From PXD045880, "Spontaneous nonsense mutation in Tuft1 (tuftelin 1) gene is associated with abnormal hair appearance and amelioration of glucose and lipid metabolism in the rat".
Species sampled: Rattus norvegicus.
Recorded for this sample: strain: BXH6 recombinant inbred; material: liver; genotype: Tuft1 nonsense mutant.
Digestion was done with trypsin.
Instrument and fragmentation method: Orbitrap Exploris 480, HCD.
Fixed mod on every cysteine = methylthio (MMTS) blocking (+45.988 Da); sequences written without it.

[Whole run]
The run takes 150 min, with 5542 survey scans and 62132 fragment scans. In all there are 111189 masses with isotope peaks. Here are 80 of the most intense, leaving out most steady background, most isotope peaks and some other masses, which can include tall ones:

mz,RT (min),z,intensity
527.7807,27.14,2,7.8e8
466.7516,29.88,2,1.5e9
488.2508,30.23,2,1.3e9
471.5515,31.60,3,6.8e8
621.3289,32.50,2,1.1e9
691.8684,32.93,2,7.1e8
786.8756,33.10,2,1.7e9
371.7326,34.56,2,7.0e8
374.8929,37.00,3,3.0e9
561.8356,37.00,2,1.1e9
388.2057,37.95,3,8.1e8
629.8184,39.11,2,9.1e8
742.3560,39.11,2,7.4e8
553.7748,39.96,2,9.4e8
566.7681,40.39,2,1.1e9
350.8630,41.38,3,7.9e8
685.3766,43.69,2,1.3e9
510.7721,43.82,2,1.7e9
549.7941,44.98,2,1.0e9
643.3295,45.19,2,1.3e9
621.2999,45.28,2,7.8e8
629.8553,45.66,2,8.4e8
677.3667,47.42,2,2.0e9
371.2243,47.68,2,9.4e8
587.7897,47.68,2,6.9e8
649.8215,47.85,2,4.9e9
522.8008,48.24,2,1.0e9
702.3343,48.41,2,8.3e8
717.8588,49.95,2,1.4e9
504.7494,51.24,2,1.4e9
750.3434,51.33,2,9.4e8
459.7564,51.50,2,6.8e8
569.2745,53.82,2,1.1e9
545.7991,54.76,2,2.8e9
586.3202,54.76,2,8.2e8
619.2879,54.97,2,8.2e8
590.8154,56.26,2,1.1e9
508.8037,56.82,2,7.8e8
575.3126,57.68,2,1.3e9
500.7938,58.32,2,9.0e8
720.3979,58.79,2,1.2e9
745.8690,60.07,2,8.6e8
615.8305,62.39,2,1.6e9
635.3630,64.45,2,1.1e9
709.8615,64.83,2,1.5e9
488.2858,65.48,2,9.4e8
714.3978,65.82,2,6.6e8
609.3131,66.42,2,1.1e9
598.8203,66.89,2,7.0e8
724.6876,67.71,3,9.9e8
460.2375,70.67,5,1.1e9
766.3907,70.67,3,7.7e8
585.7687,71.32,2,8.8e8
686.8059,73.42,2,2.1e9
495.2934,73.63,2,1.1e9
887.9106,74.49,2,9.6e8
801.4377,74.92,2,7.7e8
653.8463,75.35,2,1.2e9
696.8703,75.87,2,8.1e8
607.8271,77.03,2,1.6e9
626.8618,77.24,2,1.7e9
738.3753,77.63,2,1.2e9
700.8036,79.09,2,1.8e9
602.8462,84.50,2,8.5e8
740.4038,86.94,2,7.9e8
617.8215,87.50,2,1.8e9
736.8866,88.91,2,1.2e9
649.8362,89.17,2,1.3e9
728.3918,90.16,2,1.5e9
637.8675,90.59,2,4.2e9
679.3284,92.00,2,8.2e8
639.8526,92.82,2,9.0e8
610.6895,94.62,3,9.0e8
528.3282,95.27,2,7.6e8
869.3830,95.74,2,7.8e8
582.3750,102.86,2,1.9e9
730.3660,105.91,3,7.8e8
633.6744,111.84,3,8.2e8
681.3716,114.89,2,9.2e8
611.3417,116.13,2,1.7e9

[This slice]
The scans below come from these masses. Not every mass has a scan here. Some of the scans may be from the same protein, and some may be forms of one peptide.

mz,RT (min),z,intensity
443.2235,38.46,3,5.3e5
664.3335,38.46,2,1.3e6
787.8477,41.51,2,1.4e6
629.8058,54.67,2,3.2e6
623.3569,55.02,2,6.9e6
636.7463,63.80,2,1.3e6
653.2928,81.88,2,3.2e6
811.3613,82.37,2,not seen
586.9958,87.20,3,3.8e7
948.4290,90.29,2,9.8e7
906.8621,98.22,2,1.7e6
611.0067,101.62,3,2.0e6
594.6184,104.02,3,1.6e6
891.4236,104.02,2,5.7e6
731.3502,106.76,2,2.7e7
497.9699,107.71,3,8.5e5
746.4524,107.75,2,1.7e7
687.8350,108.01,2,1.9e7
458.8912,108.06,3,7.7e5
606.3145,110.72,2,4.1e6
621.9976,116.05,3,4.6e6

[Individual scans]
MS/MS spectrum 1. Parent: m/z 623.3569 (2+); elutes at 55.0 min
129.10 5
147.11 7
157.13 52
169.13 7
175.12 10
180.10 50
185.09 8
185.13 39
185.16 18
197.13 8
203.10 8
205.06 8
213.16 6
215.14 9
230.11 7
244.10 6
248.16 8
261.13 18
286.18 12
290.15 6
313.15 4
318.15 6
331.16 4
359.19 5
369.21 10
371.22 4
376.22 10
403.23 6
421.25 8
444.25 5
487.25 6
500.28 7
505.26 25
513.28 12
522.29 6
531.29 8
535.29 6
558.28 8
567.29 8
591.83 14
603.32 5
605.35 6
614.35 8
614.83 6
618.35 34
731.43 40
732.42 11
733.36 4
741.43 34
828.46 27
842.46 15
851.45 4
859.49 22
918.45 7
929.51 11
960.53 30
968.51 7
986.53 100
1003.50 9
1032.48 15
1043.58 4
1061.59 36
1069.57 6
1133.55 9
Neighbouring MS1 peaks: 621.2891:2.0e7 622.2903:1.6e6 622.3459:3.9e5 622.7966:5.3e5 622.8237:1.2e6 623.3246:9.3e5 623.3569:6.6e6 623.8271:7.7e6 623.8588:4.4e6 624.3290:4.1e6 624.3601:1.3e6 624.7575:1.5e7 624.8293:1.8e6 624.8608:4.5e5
Annotation:
y1: 147.11
y2: 248.16
y3: 376.22
y4: 505.26
y5: 618.35
y6: 731.43
y7: 859.49
y8: 960.53
y9: 1061.59
y9++: 531.29
b2: 185.13
b3: 286.18
y1-H2O: 129.10
y3-NH3: 359.19
y4-H2O: 487.25
y7-NH3: 842.46
y7-H2O++: 421.25
y9-H2O: 1043.58
y9-H2O++: 522.29
b4-H2O: 369.21
a2: 157.13
p-H2O++: 614.35
LT-H2O internal: 197.13
TT internal: 203.10
LT internal: 215.14
TQ internal: 230.11
TTQ-H2O internal: 313.15
TTQ internal: 331.16
LTTQ internal: 444.25
Putative peptide: ALTTQLIEQTK, very strong, 99%
Probable co-eluting peptide: IM[Oxidation]GTSPLQIDR (2+), giving b2 261.13, y2 290.15, b3 318.15, y3 403.23, y6 741.43, y7 828.46, y8 929.51, y9 986.53

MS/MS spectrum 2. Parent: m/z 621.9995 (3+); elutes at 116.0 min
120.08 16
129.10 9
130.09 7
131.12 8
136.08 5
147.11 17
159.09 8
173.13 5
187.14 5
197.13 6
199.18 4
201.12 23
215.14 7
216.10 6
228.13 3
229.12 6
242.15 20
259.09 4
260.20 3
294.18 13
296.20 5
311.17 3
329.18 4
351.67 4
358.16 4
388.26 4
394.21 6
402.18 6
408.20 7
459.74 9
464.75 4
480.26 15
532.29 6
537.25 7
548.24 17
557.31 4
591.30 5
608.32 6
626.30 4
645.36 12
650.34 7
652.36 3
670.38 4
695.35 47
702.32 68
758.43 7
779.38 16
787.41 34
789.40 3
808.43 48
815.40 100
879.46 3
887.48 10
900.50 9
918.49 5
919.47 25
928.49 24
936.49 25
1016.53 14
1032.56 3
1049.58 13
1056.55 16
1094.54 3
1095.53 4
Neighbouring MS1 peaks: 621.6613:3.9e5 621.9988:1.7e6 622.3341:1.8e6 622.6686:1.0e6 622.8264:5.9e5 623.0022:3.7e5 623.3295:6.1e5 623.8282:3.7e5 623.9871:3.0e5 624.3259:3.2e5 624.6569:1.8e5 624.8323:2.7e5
Annotation:
y1: 147.11
y2: 294.18
y3: 480.26
y4: 608.32
y5: 695.35
y6: 808.43
y7: 936.49
y8: 1049.58
b4: 548.24
b6: 702.32
b6++: 351.67
b7: 815.40
b7++: 408.20
b8: 928.49
b8++: 464.75
b9: 1056.55
y1-H2O: 129.10
y1-NH3: 130.09
y4-NH3: 591.30
y7-H2O: 918.49
y7-NH3: 919.47
y7-H2O++: 459.74
b3-NH3: 402.18
a7: 787.41
a8: 900.50
LS-CO internal: 173.13
LS internal: 201.12
SQ internal: 216.10
LQ internal: 242.15
QLS-H2O internal: 311.17
QLS internal: 329.18
F immonium: 120.08
W immonium: 159.09
Putative peptide: DRFEPGILQLSQWFK, very strong, 99%

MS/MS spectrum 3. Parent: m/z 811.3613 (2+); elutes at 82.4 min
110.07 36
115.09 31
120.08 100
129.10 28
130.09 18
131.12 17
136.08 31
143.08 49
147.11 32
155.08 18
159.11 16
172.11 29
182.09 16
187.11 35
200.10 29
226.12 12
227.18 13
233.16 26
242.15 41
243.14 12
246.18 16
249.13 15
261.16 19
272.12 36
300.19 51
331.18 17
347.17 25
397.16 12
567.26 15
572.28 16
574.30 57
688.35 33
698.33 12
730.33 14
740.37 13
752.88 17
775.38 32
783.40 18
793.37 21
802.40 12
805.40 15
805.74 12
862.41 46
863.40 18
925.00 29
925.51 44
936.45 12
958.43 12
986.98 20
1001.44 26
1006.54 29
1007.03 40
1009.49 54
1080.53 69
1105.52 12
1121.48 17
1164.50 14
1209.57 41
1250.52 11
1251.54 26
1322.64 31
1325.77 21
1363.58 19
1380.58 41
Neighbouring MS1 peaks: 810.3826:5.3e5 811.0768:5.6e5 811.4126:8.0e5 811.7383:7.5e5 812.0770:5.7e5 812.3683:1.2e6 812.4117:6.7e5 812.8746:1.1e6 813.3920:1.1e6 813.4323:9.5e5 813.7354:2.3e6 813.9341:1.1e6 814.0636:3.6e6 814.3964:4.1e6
Annotation:
y1: 147.11
y3: 397.16
y5: 567.26
y6: 730.33
y9: 1001.44
y10: 1164.50
y11: 1251.54
y12: 1380.58
b2: 242.15
y1-H2O: 129.10
y1-NH3: 130.09
Y immonium: 136.08
Putative peptide: IQESYGDVYGICTK, strong, 90%

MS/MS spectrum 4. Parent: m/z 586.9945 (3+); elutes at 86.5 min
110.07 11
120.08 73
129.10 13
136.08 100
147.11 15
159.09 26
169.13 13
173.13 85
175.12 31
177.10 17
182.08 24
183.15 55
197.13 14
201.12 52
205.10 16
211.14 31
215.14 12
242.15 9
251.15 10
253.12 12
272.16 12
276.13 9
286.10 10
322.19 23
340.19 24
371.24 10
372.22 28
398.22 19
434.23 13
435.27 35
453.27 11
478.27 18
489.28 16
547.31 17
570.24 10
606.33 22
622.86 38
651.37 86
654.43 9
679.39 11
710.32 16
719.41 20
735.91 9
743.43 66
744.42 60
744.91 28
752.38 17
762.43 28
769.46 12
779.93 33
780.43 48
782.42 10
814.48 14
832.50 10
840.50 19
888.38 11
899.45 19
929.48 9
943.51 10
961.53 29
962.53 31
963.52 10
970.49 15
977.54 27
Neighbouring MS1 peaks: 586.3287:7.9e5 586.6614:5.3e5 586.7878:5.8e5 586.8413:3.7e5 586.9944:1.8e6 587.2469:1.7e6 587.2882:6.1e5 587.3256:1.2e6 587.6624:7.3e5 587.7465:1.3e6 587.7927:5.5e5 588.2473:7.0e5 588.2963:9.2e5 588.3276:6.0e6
Annotation:
y1: 175.12
y3: 371.24
y6: 654.43
y7: 769.46
y8: 840.50
y9: 977.54
y9++: 489.28
y12++: 622.86
y13++: 651.37
y15++: 779.93
b2: 201.12
b3: 272.16
b8: 782.42
a2: 173.13
LHA internal: 322.19
H immonium: 110.07
W immonium: 159.09
y15++ isotope: 780.43
Putative peptide: SLAWGPGLHADAVLPVR, very strong, 99%

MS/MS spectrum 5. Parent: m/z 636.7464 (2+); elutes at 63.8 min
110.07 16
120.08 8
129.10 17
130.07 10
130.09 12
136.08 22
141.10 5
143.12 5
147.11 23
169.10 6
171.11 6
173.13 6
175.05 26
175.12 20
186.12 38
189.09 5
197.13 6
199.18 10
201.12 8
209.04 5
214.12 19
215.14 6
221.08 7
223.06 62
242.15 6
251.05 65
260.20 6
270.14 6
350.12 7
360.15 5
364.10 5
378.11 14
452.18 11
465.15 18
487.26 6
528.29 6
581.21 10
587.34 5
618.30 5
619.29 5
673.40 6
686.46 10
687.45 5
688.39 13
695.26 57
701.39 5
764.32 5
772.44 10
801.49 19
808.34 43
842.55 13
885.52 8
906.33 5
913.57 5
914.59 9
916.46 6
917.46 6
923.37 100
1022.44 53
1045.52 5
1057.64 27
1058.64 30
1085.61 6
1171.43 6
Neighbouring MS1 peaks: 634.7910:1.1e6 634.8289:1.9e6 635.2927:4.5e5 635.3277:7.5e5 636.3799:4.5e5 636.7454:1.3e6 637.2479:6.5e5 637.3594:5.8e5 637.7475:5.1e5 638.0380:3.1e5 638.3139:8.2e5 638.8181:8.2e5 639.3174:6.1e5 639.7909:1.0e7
Annotation:
y1: 175.12
y3: 452.18
y4: 581.21
y5: 695.26
y6: 808.34
y7: 923.37
y8: 1022.44
y9: 1171.43
b2: 251.05
b3: 350.12
b4: 465.15
a2: 223.06
CVD internal: 364.10
Putative peptide: TCVDINECQR, very strong, 99%

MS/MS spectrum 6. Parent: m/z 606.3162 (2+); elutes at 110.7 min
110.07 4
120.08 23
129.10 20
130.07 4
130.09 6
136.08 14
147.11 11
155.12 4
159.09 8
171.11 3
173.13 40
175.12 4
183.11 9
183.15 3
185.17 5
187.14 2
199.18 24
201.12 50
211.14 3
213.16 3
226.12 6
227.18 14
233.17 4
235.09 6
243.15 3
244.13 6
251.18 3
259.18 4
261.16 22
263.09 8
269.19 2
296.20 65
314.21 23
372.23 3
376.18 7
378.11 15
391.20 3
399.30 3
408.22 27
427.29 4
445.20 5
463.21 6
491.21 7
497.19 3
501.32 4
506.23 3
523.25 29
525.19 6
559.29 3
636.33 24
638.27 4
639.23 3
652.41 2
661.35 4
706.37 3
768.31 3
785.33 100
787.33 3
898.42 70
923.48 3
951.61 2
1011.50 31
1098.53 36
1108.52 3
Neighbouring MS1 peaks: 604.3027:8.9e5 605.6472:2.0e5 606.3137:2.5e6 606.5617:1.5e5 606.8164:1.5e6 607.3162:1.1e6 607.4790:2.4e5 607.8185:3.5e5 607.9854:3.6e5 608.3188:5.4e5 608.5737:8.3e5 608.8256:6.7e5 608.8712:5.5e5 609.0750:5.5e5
Annotation:
y1: 147.11
y2: 261.16
y3: 408.22
y4: 523.25
y5: 636.33
y6: 785.33
y7: 898.42
y8: 1011.50
y9: 1098.53
b2: 201.12
b3: 314.21
b4: 427.29
y1-H2O: 129.10
y1-NH3: 130.09
y2-H2O: 243.15
y2-NH3: 244.13
y3-NH3: 391.20
y4-NH3: 506.23
y6-NH3: 768.31
b2-H2O: 183.11
b3-H2O: 296.20
a2: 173.13
a4: 399.30
LL-CO internal: 199.18
LL internal: 227.18
LC-CO internal: 235.09
LC internal: 263.09
CID internal: 378.11
SLLC internal: 463.21
CIDF internal: 525.19
F immonium: 120.08
Putative peptide: LSLLCIDFNK, very strong, 99%

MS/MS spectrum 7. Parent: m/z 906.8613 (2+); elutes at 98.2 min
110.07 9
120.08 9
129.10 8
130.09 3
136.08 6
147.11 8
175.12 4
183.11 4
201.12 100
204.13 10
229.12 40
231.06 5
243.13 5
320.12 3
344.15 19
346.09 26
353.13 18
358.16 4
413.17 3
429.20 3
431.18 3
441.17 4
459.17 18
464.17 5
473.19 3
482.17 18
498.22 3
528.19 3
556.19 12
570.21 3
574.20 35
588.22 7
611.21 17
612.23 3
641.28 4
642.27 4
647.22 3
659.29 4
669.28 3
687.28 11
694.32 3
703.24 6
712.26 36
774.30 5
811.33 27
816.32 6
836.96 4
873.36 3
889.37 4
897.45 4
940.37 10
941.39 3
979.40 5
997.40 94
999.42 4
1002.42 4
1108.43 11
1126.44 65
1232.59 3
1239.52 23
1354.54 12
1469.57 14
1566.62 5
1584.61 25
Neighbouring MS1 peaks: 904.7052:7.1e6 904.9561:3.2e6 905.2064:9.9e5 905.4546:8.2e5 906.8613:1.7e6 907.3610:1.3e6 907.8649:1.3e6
Annotation:
y1: 147.11
y2: 204.13
y3: 353.13
y4: 482.17
y5: 611.21
y6: 712.26
y7: 811.33
y8: 940.37
y9: 997.40
y10: 1126.44
y11: 1239.52
y12: 1354.54
y13: 1469.57
y14: 1584.61
b2: 229.12
b3: 344.15
b4: 459.17
b5: 574.20
b6: 687.28
b7: 816.32
y1-H2O: 129.10
y1-NH3: 130.09
y4-H2O: 464.17
y9-H2O: 979.40
y10-H2O: 1108.43
b4-H2O: 441.17
b5-H2O: 556.19
b6-H2O: 669.28
a2: 201.12
a4: 431.18
a6: 659.29
DD internal: 231.06
LE internal: 243.13
DDD internal: 346.09
DLE internal: 358.16
DDLE internal: 473.19
Putative peptide: DIDDDLEGEVTEECGK, very strong, 99%

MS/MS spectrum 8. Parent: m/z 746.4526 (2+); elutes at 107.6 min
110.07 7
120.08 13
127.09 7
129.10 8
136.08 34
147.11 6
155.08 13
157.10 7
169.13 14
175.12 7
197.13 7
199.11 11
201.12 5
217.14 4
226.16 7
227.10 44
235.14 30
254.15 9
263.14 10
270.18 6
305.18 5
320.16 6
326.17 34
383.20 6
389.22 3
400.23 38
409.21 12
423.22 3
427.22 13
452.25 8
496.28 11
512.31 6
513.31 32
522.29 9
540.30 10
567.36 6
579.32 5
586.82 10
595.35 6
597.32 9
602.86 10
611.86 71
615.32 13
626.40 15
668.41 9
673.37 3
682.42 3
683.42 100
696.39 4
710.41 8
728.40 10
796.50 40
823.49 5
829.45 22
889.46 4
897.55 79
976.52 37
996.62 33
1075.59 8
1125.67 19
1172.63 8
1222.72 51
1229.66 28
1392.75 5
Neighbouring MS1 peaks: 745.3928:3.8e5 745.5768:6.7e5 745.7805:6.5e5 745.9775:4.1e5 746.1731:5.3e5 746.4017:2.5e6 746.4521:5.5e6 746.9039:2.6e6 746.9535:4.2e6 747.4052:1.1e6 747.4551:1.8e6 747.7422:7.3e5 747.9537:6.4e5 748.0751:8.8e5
Annotation:
y1: 175.12
y4: 400.23
y5: 513.31
y6: 626.40
y7: 683.42
y8: 796.50
y9: 897.55
y10: 996.62
y11: 1125.67
y12: 1222.72
y12++: 611.86
y13++: 668.41
b2: 157.10
b3: 270.18
b5: 496.28
b6: 595.35
b7: 696.39
y12-H2O++: 602.86
a2: 129.10
PG-CO internal: 127.09
PG internal: 155.08
PE-CO internal: 199.11
VT internal: 201.12
PE internal: 227.10
PEV internal: 326.17
PEVT internal: 427.22
PEVTL internal: 540.30
PEVTLG internal: 597.32
Putative peptide: VGLPEVTLGILPGAR, very strong, 99%

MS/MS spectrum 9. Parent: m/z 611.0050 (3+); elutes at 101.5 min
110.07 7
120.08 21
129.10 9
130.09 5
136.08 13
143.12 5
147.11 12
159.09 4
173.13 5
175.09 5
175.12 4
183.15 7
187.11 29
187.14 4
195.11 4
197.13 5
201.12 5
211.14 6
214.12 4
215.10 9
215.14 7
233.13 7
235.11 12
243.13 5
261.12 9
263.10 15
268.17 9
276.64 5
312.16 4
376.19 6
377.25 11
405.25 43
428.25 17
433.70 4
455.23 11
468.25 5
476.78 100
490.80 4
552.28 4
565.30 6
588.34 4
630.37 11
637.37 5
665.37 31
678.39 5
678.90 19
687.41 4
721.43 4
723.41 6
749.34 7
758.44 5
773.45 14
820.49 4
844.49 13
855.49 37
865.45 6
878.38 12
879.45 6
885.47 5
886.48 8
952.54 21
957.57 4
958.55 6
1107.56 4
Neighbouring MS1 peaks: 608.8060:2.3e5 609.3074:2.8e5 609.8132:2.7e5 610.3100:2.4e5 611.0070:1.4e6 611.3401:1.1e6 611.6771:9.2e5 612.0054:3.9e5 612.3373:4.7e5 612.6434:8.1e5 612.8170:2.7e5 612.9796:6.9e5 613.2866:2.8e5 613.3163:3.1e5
Annotation:
y1: 147.11
y5: 588.34
y6: 687.41
y7: 758.44
y8: 855.49
y8++: 428.25
y9: 952.54
y9++: 476.78
y12++: 630.37
y13++: 678.90
b2: 215.10
b3: 312.16
y1-H2O: 129.10
y1-NH3: 130.09
a2: 187.11
PL-CO internal: 183.15
PP internal: 195.11
VP internal: 197.13
PL internal: 211.14
PY-CO internal: 233.13
PY internal: 261.12
PAV internal: 268.17
PPPL internal: 405.25
PYPP internal: 455.23
PYPPP internal: 552.28
PPAVEA internal: 565.30
PYPPPL internal: 665.37
Y immonium: 136.08
Putative peptide: DVPYPPPLPPAVEAIQK, very strong, 99%

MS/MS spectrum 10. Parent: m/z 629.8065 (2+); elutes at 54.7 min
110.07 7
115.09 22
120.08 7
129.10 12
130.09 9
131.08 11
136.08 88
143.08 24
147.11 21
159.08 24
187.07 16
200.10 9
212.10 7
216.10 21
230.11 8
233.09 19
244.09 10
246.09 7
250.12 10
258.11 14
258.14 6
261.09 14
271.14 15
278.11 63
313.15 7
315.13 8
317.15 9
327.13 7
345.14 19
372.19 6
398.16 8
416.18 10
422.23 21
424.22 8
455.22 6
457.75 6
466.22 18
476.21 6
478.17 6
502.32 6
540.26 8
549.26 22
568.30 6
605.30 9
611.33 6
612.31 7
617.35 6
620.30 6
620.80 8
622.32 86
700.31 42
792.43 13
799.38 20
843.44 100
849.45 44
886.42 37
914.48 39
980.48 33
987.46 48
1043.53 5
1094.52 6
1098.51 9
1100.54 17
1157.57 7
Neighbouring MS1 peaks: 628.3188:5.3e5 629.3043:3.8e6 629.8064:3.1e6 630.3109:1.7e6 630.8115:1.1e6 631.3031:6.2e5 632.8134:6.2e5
Annotation:
y1: 147.11
y4: 502.32
y5: 617.35
y7: 843.44
y7++: 422.23
y8: 914.48
y8++: 457.75
y9: 1043.53
y10: 1100.54
y11: 1157.57
b2: 159.08
b3: 216.10
b4: 345.14
b5: 416.18
y1-H2O: 129.10
y1-NH3: 130.09
y2-H2O: 258.14
b4-H2O: 327.13
b5-H2O: 398.16
a2: 131.08
a4: 317.15
p-H2O++: 620.80
GGE internal: 244.09
GEA internal: 258.11
GGEA internal: 315.13
PEDL internal: 455.22
Putative peptide: TGGEAPEDLLEK, strong, 90%

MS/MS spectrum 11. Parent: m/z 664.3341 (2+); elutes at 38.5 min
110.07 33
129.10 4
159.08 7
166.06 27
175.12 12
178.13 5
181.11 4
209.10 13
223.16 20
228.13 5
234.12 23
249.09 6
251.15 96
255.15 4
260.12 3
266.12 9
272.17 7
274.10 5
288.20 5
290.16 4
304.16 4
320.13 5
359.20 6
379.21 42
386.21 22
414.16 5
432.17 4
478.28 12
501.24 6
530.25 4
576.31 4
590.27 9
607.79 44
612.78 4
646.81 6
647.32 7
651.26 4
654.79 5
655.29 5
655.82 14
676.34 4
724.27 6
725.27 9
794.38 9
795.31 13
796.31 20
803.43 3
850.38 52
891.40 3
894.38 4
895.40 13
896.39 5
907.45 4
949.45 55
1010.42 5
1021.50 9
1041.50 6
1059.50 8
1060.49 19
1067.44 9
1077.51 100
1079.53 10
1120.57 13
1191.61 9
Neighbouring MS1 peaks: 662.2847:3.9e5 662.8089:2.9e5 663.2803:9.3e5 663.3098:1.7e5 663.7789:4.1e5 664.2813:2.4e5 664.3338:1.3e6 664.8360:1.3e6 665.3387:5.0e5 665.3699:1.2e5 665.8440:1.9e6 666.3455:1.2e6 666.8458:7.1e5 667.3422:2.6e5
Annotation:
y1: 175.12
y2: 272.17
y3: 386.21
y4: 501.24
y6: 850.38
y7: 949.45
y8: 1077.51
y9++: 607.79
b2: 251.15
b3: 379.21
b4: 478.28
y2-NH3: 255.15
y8-H2O: 1059.50
y8-NH3: 1060.49
y8-H2O++: 530.25
a2: 223.16
p-NH3++: 655.82
QV internal: 228.13
HQ internal: 266.12
H immonium: 110.07
Putative peptide: LHQVWYDNPR, very strong, 99%

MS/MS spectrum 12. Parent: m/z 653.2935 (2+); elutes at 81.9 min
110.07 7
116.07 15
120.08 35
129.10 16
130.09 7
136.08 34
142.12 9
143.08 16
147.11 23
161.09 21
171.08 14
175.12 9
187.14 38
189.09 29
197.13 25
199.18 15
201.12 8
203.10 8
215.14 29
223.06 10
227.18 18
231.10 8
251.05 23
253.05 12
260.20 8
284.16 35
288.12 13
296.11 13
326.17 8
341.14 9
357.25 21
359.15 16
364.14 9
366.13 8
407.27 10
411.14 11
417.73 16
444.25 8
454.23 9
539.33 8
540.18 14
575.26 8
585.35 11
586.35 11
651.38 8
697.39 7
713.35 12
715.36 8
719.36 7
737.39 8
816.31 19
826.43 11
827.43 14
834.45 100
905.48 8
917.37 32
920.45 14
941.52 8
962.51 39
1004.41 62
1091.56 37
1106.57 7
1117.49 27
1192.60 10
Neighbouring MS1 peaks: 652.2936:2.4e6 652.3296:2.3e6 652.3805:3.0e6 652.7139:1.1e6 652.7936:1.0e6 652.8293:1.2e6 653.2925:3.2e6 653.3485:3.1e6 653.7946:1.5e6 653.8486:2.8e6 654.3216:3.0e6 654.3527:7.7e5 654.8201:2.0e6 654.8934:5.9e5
Annotation:
y1: 147.11
y2: 296.11
y3: 411.14
y4: 540.18
y7: 917.37
y8: 1004.41
y9: 1117.49
b2: 189.09
y1-H2O: 129.10
y1-NH3: 130.09
b2-H2O: 171.08
b3-H2O: 284.16
a2: 161.09
Y immonium: 136.08
Putative peptide: STLSTYLEDCK, very strong, 99%

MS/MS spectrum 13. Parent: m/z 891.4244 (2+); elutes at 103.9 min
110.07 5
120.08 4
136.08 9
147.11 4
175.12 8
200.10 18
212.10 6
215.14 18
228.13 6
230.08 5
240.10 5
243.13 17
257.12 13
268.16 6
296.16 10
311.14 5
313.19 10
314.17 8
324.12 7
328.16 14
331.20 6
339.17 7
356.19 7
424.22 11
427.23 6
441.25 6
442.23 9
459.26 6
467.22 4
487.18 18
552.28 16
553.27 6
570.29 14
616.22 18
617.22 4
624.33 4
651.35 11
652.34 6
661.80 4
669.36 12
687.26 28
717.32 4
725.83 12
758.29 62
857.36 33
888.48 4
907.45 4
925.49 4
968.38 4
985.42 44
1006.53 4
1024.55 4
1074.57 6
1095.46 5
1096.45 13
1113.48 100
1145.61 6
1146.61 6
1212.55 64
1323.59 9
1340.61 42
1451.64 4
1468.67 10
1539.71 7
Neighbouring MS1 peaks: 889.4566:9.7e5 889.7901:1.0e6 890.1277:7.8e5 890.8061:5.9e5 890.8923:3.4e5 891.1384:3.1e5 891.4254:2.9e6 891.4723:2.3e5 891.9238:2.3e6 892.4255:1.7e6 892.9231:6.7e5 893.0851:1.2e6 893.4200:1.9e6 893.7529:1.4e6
Annotation:
y1: 175.12
y2: 324.12
y3: 487.18
y4: 616.22
y5: 687.26
y6: 758.29
y7: 857.36
y8: 985.42
y9: 1113.48
y10: 1212.55
y11: 1340.61
y12: 1468.67
y13: 1539.71
b2: 243.13
b3: 314.17
b4: 442.23
b5: 570.29
b6: 669.36
b9: 1024.55
y9-H2O: 1095.46
y9-NH3: 1096.45
y11-NH3: 1323.59
y11-H2O++: 661.80
y12-NH3: 1451.64
y12-H2O++: 725.83
b3-H2O: 296.16
b4-H2O: 424.22
b5-H2O: 552.28
b6-H2O: 651.35
b9-H2O: 1006.53
a2: 215.14
AQ internal: 200.10
QV internal: 228.13
QQ internal: 257.12
LAQ internal: 313.19
AQQ internal: 328.16
QQV internal: 356.19
AQQV internal: 427.23
LAQQ internal: 441.25
Y immonium: 136.08
Putative peptide: ELAQQVQQVAAEYCR, very strong, 99%

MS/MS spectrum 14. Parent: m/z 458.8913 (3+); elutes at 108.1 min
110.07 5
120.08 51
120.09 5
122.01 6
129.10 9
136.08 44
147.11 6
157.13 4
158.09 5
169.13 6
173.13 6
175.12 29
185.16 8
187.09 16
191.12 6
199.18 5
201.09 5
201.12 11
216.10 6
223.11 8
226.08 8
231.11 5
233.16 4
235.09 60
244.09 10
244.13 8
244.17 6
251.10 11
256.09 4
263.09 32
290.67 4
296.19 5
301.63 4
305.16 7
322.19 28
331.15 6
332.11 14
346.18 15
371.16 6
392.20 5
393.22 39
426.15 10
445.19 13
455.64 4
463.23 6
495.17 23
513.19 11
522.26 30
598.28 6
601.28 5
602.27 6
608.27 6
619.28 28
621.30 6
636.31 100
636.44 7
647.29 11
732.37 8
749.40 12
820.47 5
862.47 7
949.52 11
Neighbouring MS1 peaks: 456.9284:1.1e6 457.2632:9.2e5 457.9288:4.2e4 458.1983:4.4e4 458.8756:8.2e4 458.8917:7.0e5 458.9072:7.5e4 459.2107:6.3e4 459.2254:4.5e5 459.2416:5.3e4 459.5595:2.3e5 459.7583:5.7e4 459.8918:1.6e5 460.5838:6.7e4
Annotation:
y1: 175.12
y2: 322.19
y3: 393.22
y4: 522.26
y5: 636.31
y6: 749.40
y7: 862.47
y8: 949.52
b2: 263.09
b3: 426.15
b4: 513.19
y1-NH3: 158.09
y2-NH3: 305.16
y5-NH3: 619.28
y6-NH3: 732.37
b4-H2O: 495.17
b5-H2O: 608.27
a1: 122.01
a2: 235.09
SL-CO internal: 173.13
EA internal: 201.09
SL internal: 201.12
YS-CO internal: 223.11
NE-H2O internal: 226.08
NE internal: 244.09
YS internal: 251.10
F immonium: 120.08
Y immonium: 136.08
Putative peptide: CLYSLINEAFR, very strong, 99%

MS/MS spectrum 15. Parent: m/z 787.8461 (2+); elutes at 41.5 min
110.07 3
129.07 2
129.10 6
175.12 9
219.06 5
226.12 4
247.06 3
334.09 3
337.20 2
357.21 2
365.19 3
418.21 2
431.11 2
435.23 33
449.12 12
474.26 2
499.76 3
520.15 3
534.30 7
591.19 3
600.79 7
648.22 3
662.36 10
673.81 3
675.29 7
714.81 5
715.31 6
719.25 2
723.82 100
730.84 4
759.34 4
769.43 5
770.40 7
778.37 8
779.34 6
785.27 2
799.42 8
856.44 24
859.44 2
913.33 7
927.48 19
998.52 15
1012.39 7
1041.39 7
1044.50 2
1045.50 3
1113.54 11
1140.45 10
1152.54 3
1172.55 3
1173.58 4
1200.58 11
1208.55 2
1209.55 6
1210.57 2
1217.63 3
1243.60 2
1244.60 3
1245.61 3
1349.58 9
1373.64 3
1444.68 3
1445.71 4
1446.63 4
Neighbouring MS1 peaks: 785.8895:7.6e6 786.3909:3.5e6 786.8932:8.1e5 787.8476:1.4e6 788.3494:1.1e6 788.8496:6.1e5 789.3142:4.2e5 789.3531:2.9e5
Annotation:
y1: 175.12
y3: 435.23
y4: 534.30
y5: 662.36
y6: 799.42
y7: 856.44
y8: 927.48
y9: 998.52
y9++: 499.76
y10: 1113.54
y11: 1200.58
y11++: 600.79
y12: 1349.58
y12++: 675.29
y13: 1446.63
y13++: 723.82
y14++: 759.34
b2: 129.07
b3: 226.12
b7: 648.22
b8: 719.25
b10: 913.33
b11: 1041.39
b12: 1140.45
y3-NH3: 418.21
y13-H2O++: 714.81
p-NH3++: 779.34
PC-CO internal: 219.06
PC internal: 247.06
PCS internal: 334.09
HQV internal: 365.19
PCSD internal: 449.12
PCSDA internal: 520.15
PCSDAA internal: 591.19
H immonium: 110.07
y13-H2O++ isotope: 715.31
Putative peptide: GAPCSDAAGHQVPYR, very strong, 99%

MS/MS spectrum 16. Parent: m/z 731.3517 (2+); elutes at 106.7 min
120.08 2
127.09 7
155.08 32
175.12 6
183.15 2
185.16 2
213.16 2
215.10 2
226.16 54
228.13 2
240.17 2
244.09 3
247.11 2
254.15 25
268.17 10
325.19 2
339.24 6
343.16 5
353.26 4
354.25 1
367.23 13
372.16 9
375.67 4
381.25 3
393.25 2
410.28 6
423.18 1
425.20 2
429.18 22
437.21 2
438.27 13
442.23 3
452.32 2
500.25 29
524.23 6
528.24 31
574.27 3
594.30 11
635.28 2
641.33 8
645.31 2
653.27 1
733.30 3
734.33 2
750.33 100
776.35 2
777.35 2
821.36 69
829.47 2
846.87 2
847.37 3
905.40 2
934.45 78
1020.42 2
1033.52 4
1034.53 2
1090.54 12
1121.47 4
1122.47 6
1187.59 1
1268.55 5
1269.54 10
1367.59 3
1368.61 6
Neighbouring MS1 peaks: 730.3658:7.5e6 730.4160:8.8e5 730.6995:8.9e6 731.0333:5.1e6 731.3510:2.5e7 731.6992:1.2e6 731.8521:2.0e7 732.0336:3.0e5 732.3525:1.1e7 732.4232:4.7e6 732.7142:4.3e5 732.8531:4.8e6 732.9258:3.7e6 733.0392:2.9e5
Annotation:
y1: 175.12
y3: 423.18
y4: 524.23
y5: 653.27
y6: 750.33
y6++: 375.67
y7: 821.36
y8: 934.45
y9: 1033.52
y10: 1090.54
y11: 1187.59
y11++: 594.30
b3: 372.16
b4: 429.18
b5: 528.24
b6: 641.33
y6-NH3: 733.30
a2: 247.11
a5: 500.25
PG-CO internal: 127.09
PG internal: 155.08
VL-CO internal: 185.16
VL internal: 213.16
PGV internal: 254.15
PGVL internal: 367.23
VLAP internal: 381.25
PGVLA internal: 438.27
Putative peptide: [Gln->pyro-Glu]-QYPGVLAPETCVR, very strong, 99%

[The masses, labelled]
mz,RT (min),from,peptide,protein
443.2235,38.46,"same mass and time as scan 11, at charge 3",LHQVWYDNPR,Ctbs
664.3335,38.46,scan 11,LHQVWYDNPR,Ctbs
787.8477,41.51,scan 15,GAPCSDAAGHQVPYR,Ctbs
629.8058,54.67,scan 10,TGGEAPEDLLEK,Thop1
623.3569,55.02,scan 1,ALTTQLIEQTK,Thop1
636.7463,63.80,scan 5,TCVDINECQR,Fbln1
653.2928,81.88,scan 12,STLSTYLEDCK,Commd3
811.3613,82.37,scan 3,IQESYGDVYGICTK,Atp2b1
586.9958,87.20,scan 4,SLAWGPGLHADAVLPVR,Poglut3
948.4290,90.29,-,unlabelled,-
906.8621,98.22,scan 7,DIDDDLEGEVTEECGK,Puf60
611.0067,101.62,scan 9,DVPYPPPLPPAVEAIQK,Ptgr2
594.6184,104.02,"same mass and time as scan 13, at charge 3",ELAQQVQQVAAEYCR,Ddx5
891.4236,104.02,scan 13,ELAQQVQQVAAEYCR,Ddx5
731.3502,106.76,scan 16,[Gln->pyro-Glu]-QYPGVLAPETCVR,Ehhadh
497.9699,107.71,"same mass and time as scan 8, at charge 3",VGLPEVTLGILPGAR,Ehhadh
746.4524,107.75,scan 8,VGLPEVTLGILPGAR,Ehhadh
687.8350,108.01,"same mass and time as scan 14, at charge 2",CLYSLINEAFR,Ehhadh
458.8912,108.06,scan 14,CLYSLINEAFR,Ehhadh
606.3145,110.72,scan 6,LSLLCIDFNK,Thop1
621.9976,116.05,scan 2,DRFEPGILQLSQWFK,Ptgr2

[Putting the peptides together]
- Scans 1, 6 and 10: 3 peptides of Thimet oligopeptidase (Thop1, P24155). These scans cover residues 35-45, 171-180 and 527-538 of its 687 residues.
- Scans 2 and 9: 2 peptides of Prostaglandin reductase 2 (Ptgr2, Q5BK81). These scans cover residues 262-278 and 294-308 of its 351 residues.
- Scans 8, 14 and 16: 3 peptides of Peroxisomal bifunctional enzyme (Ehhadh, P07896). These scans cover residues 119-133, 222-234 and 622-632 of its 722 residues.
- Scans 11 and 15: 2 peptides of Di-N-acetylchitobiase (Ctbs, Q01460). These scans cover residues 263-277 and 310-319 of its 367 residues.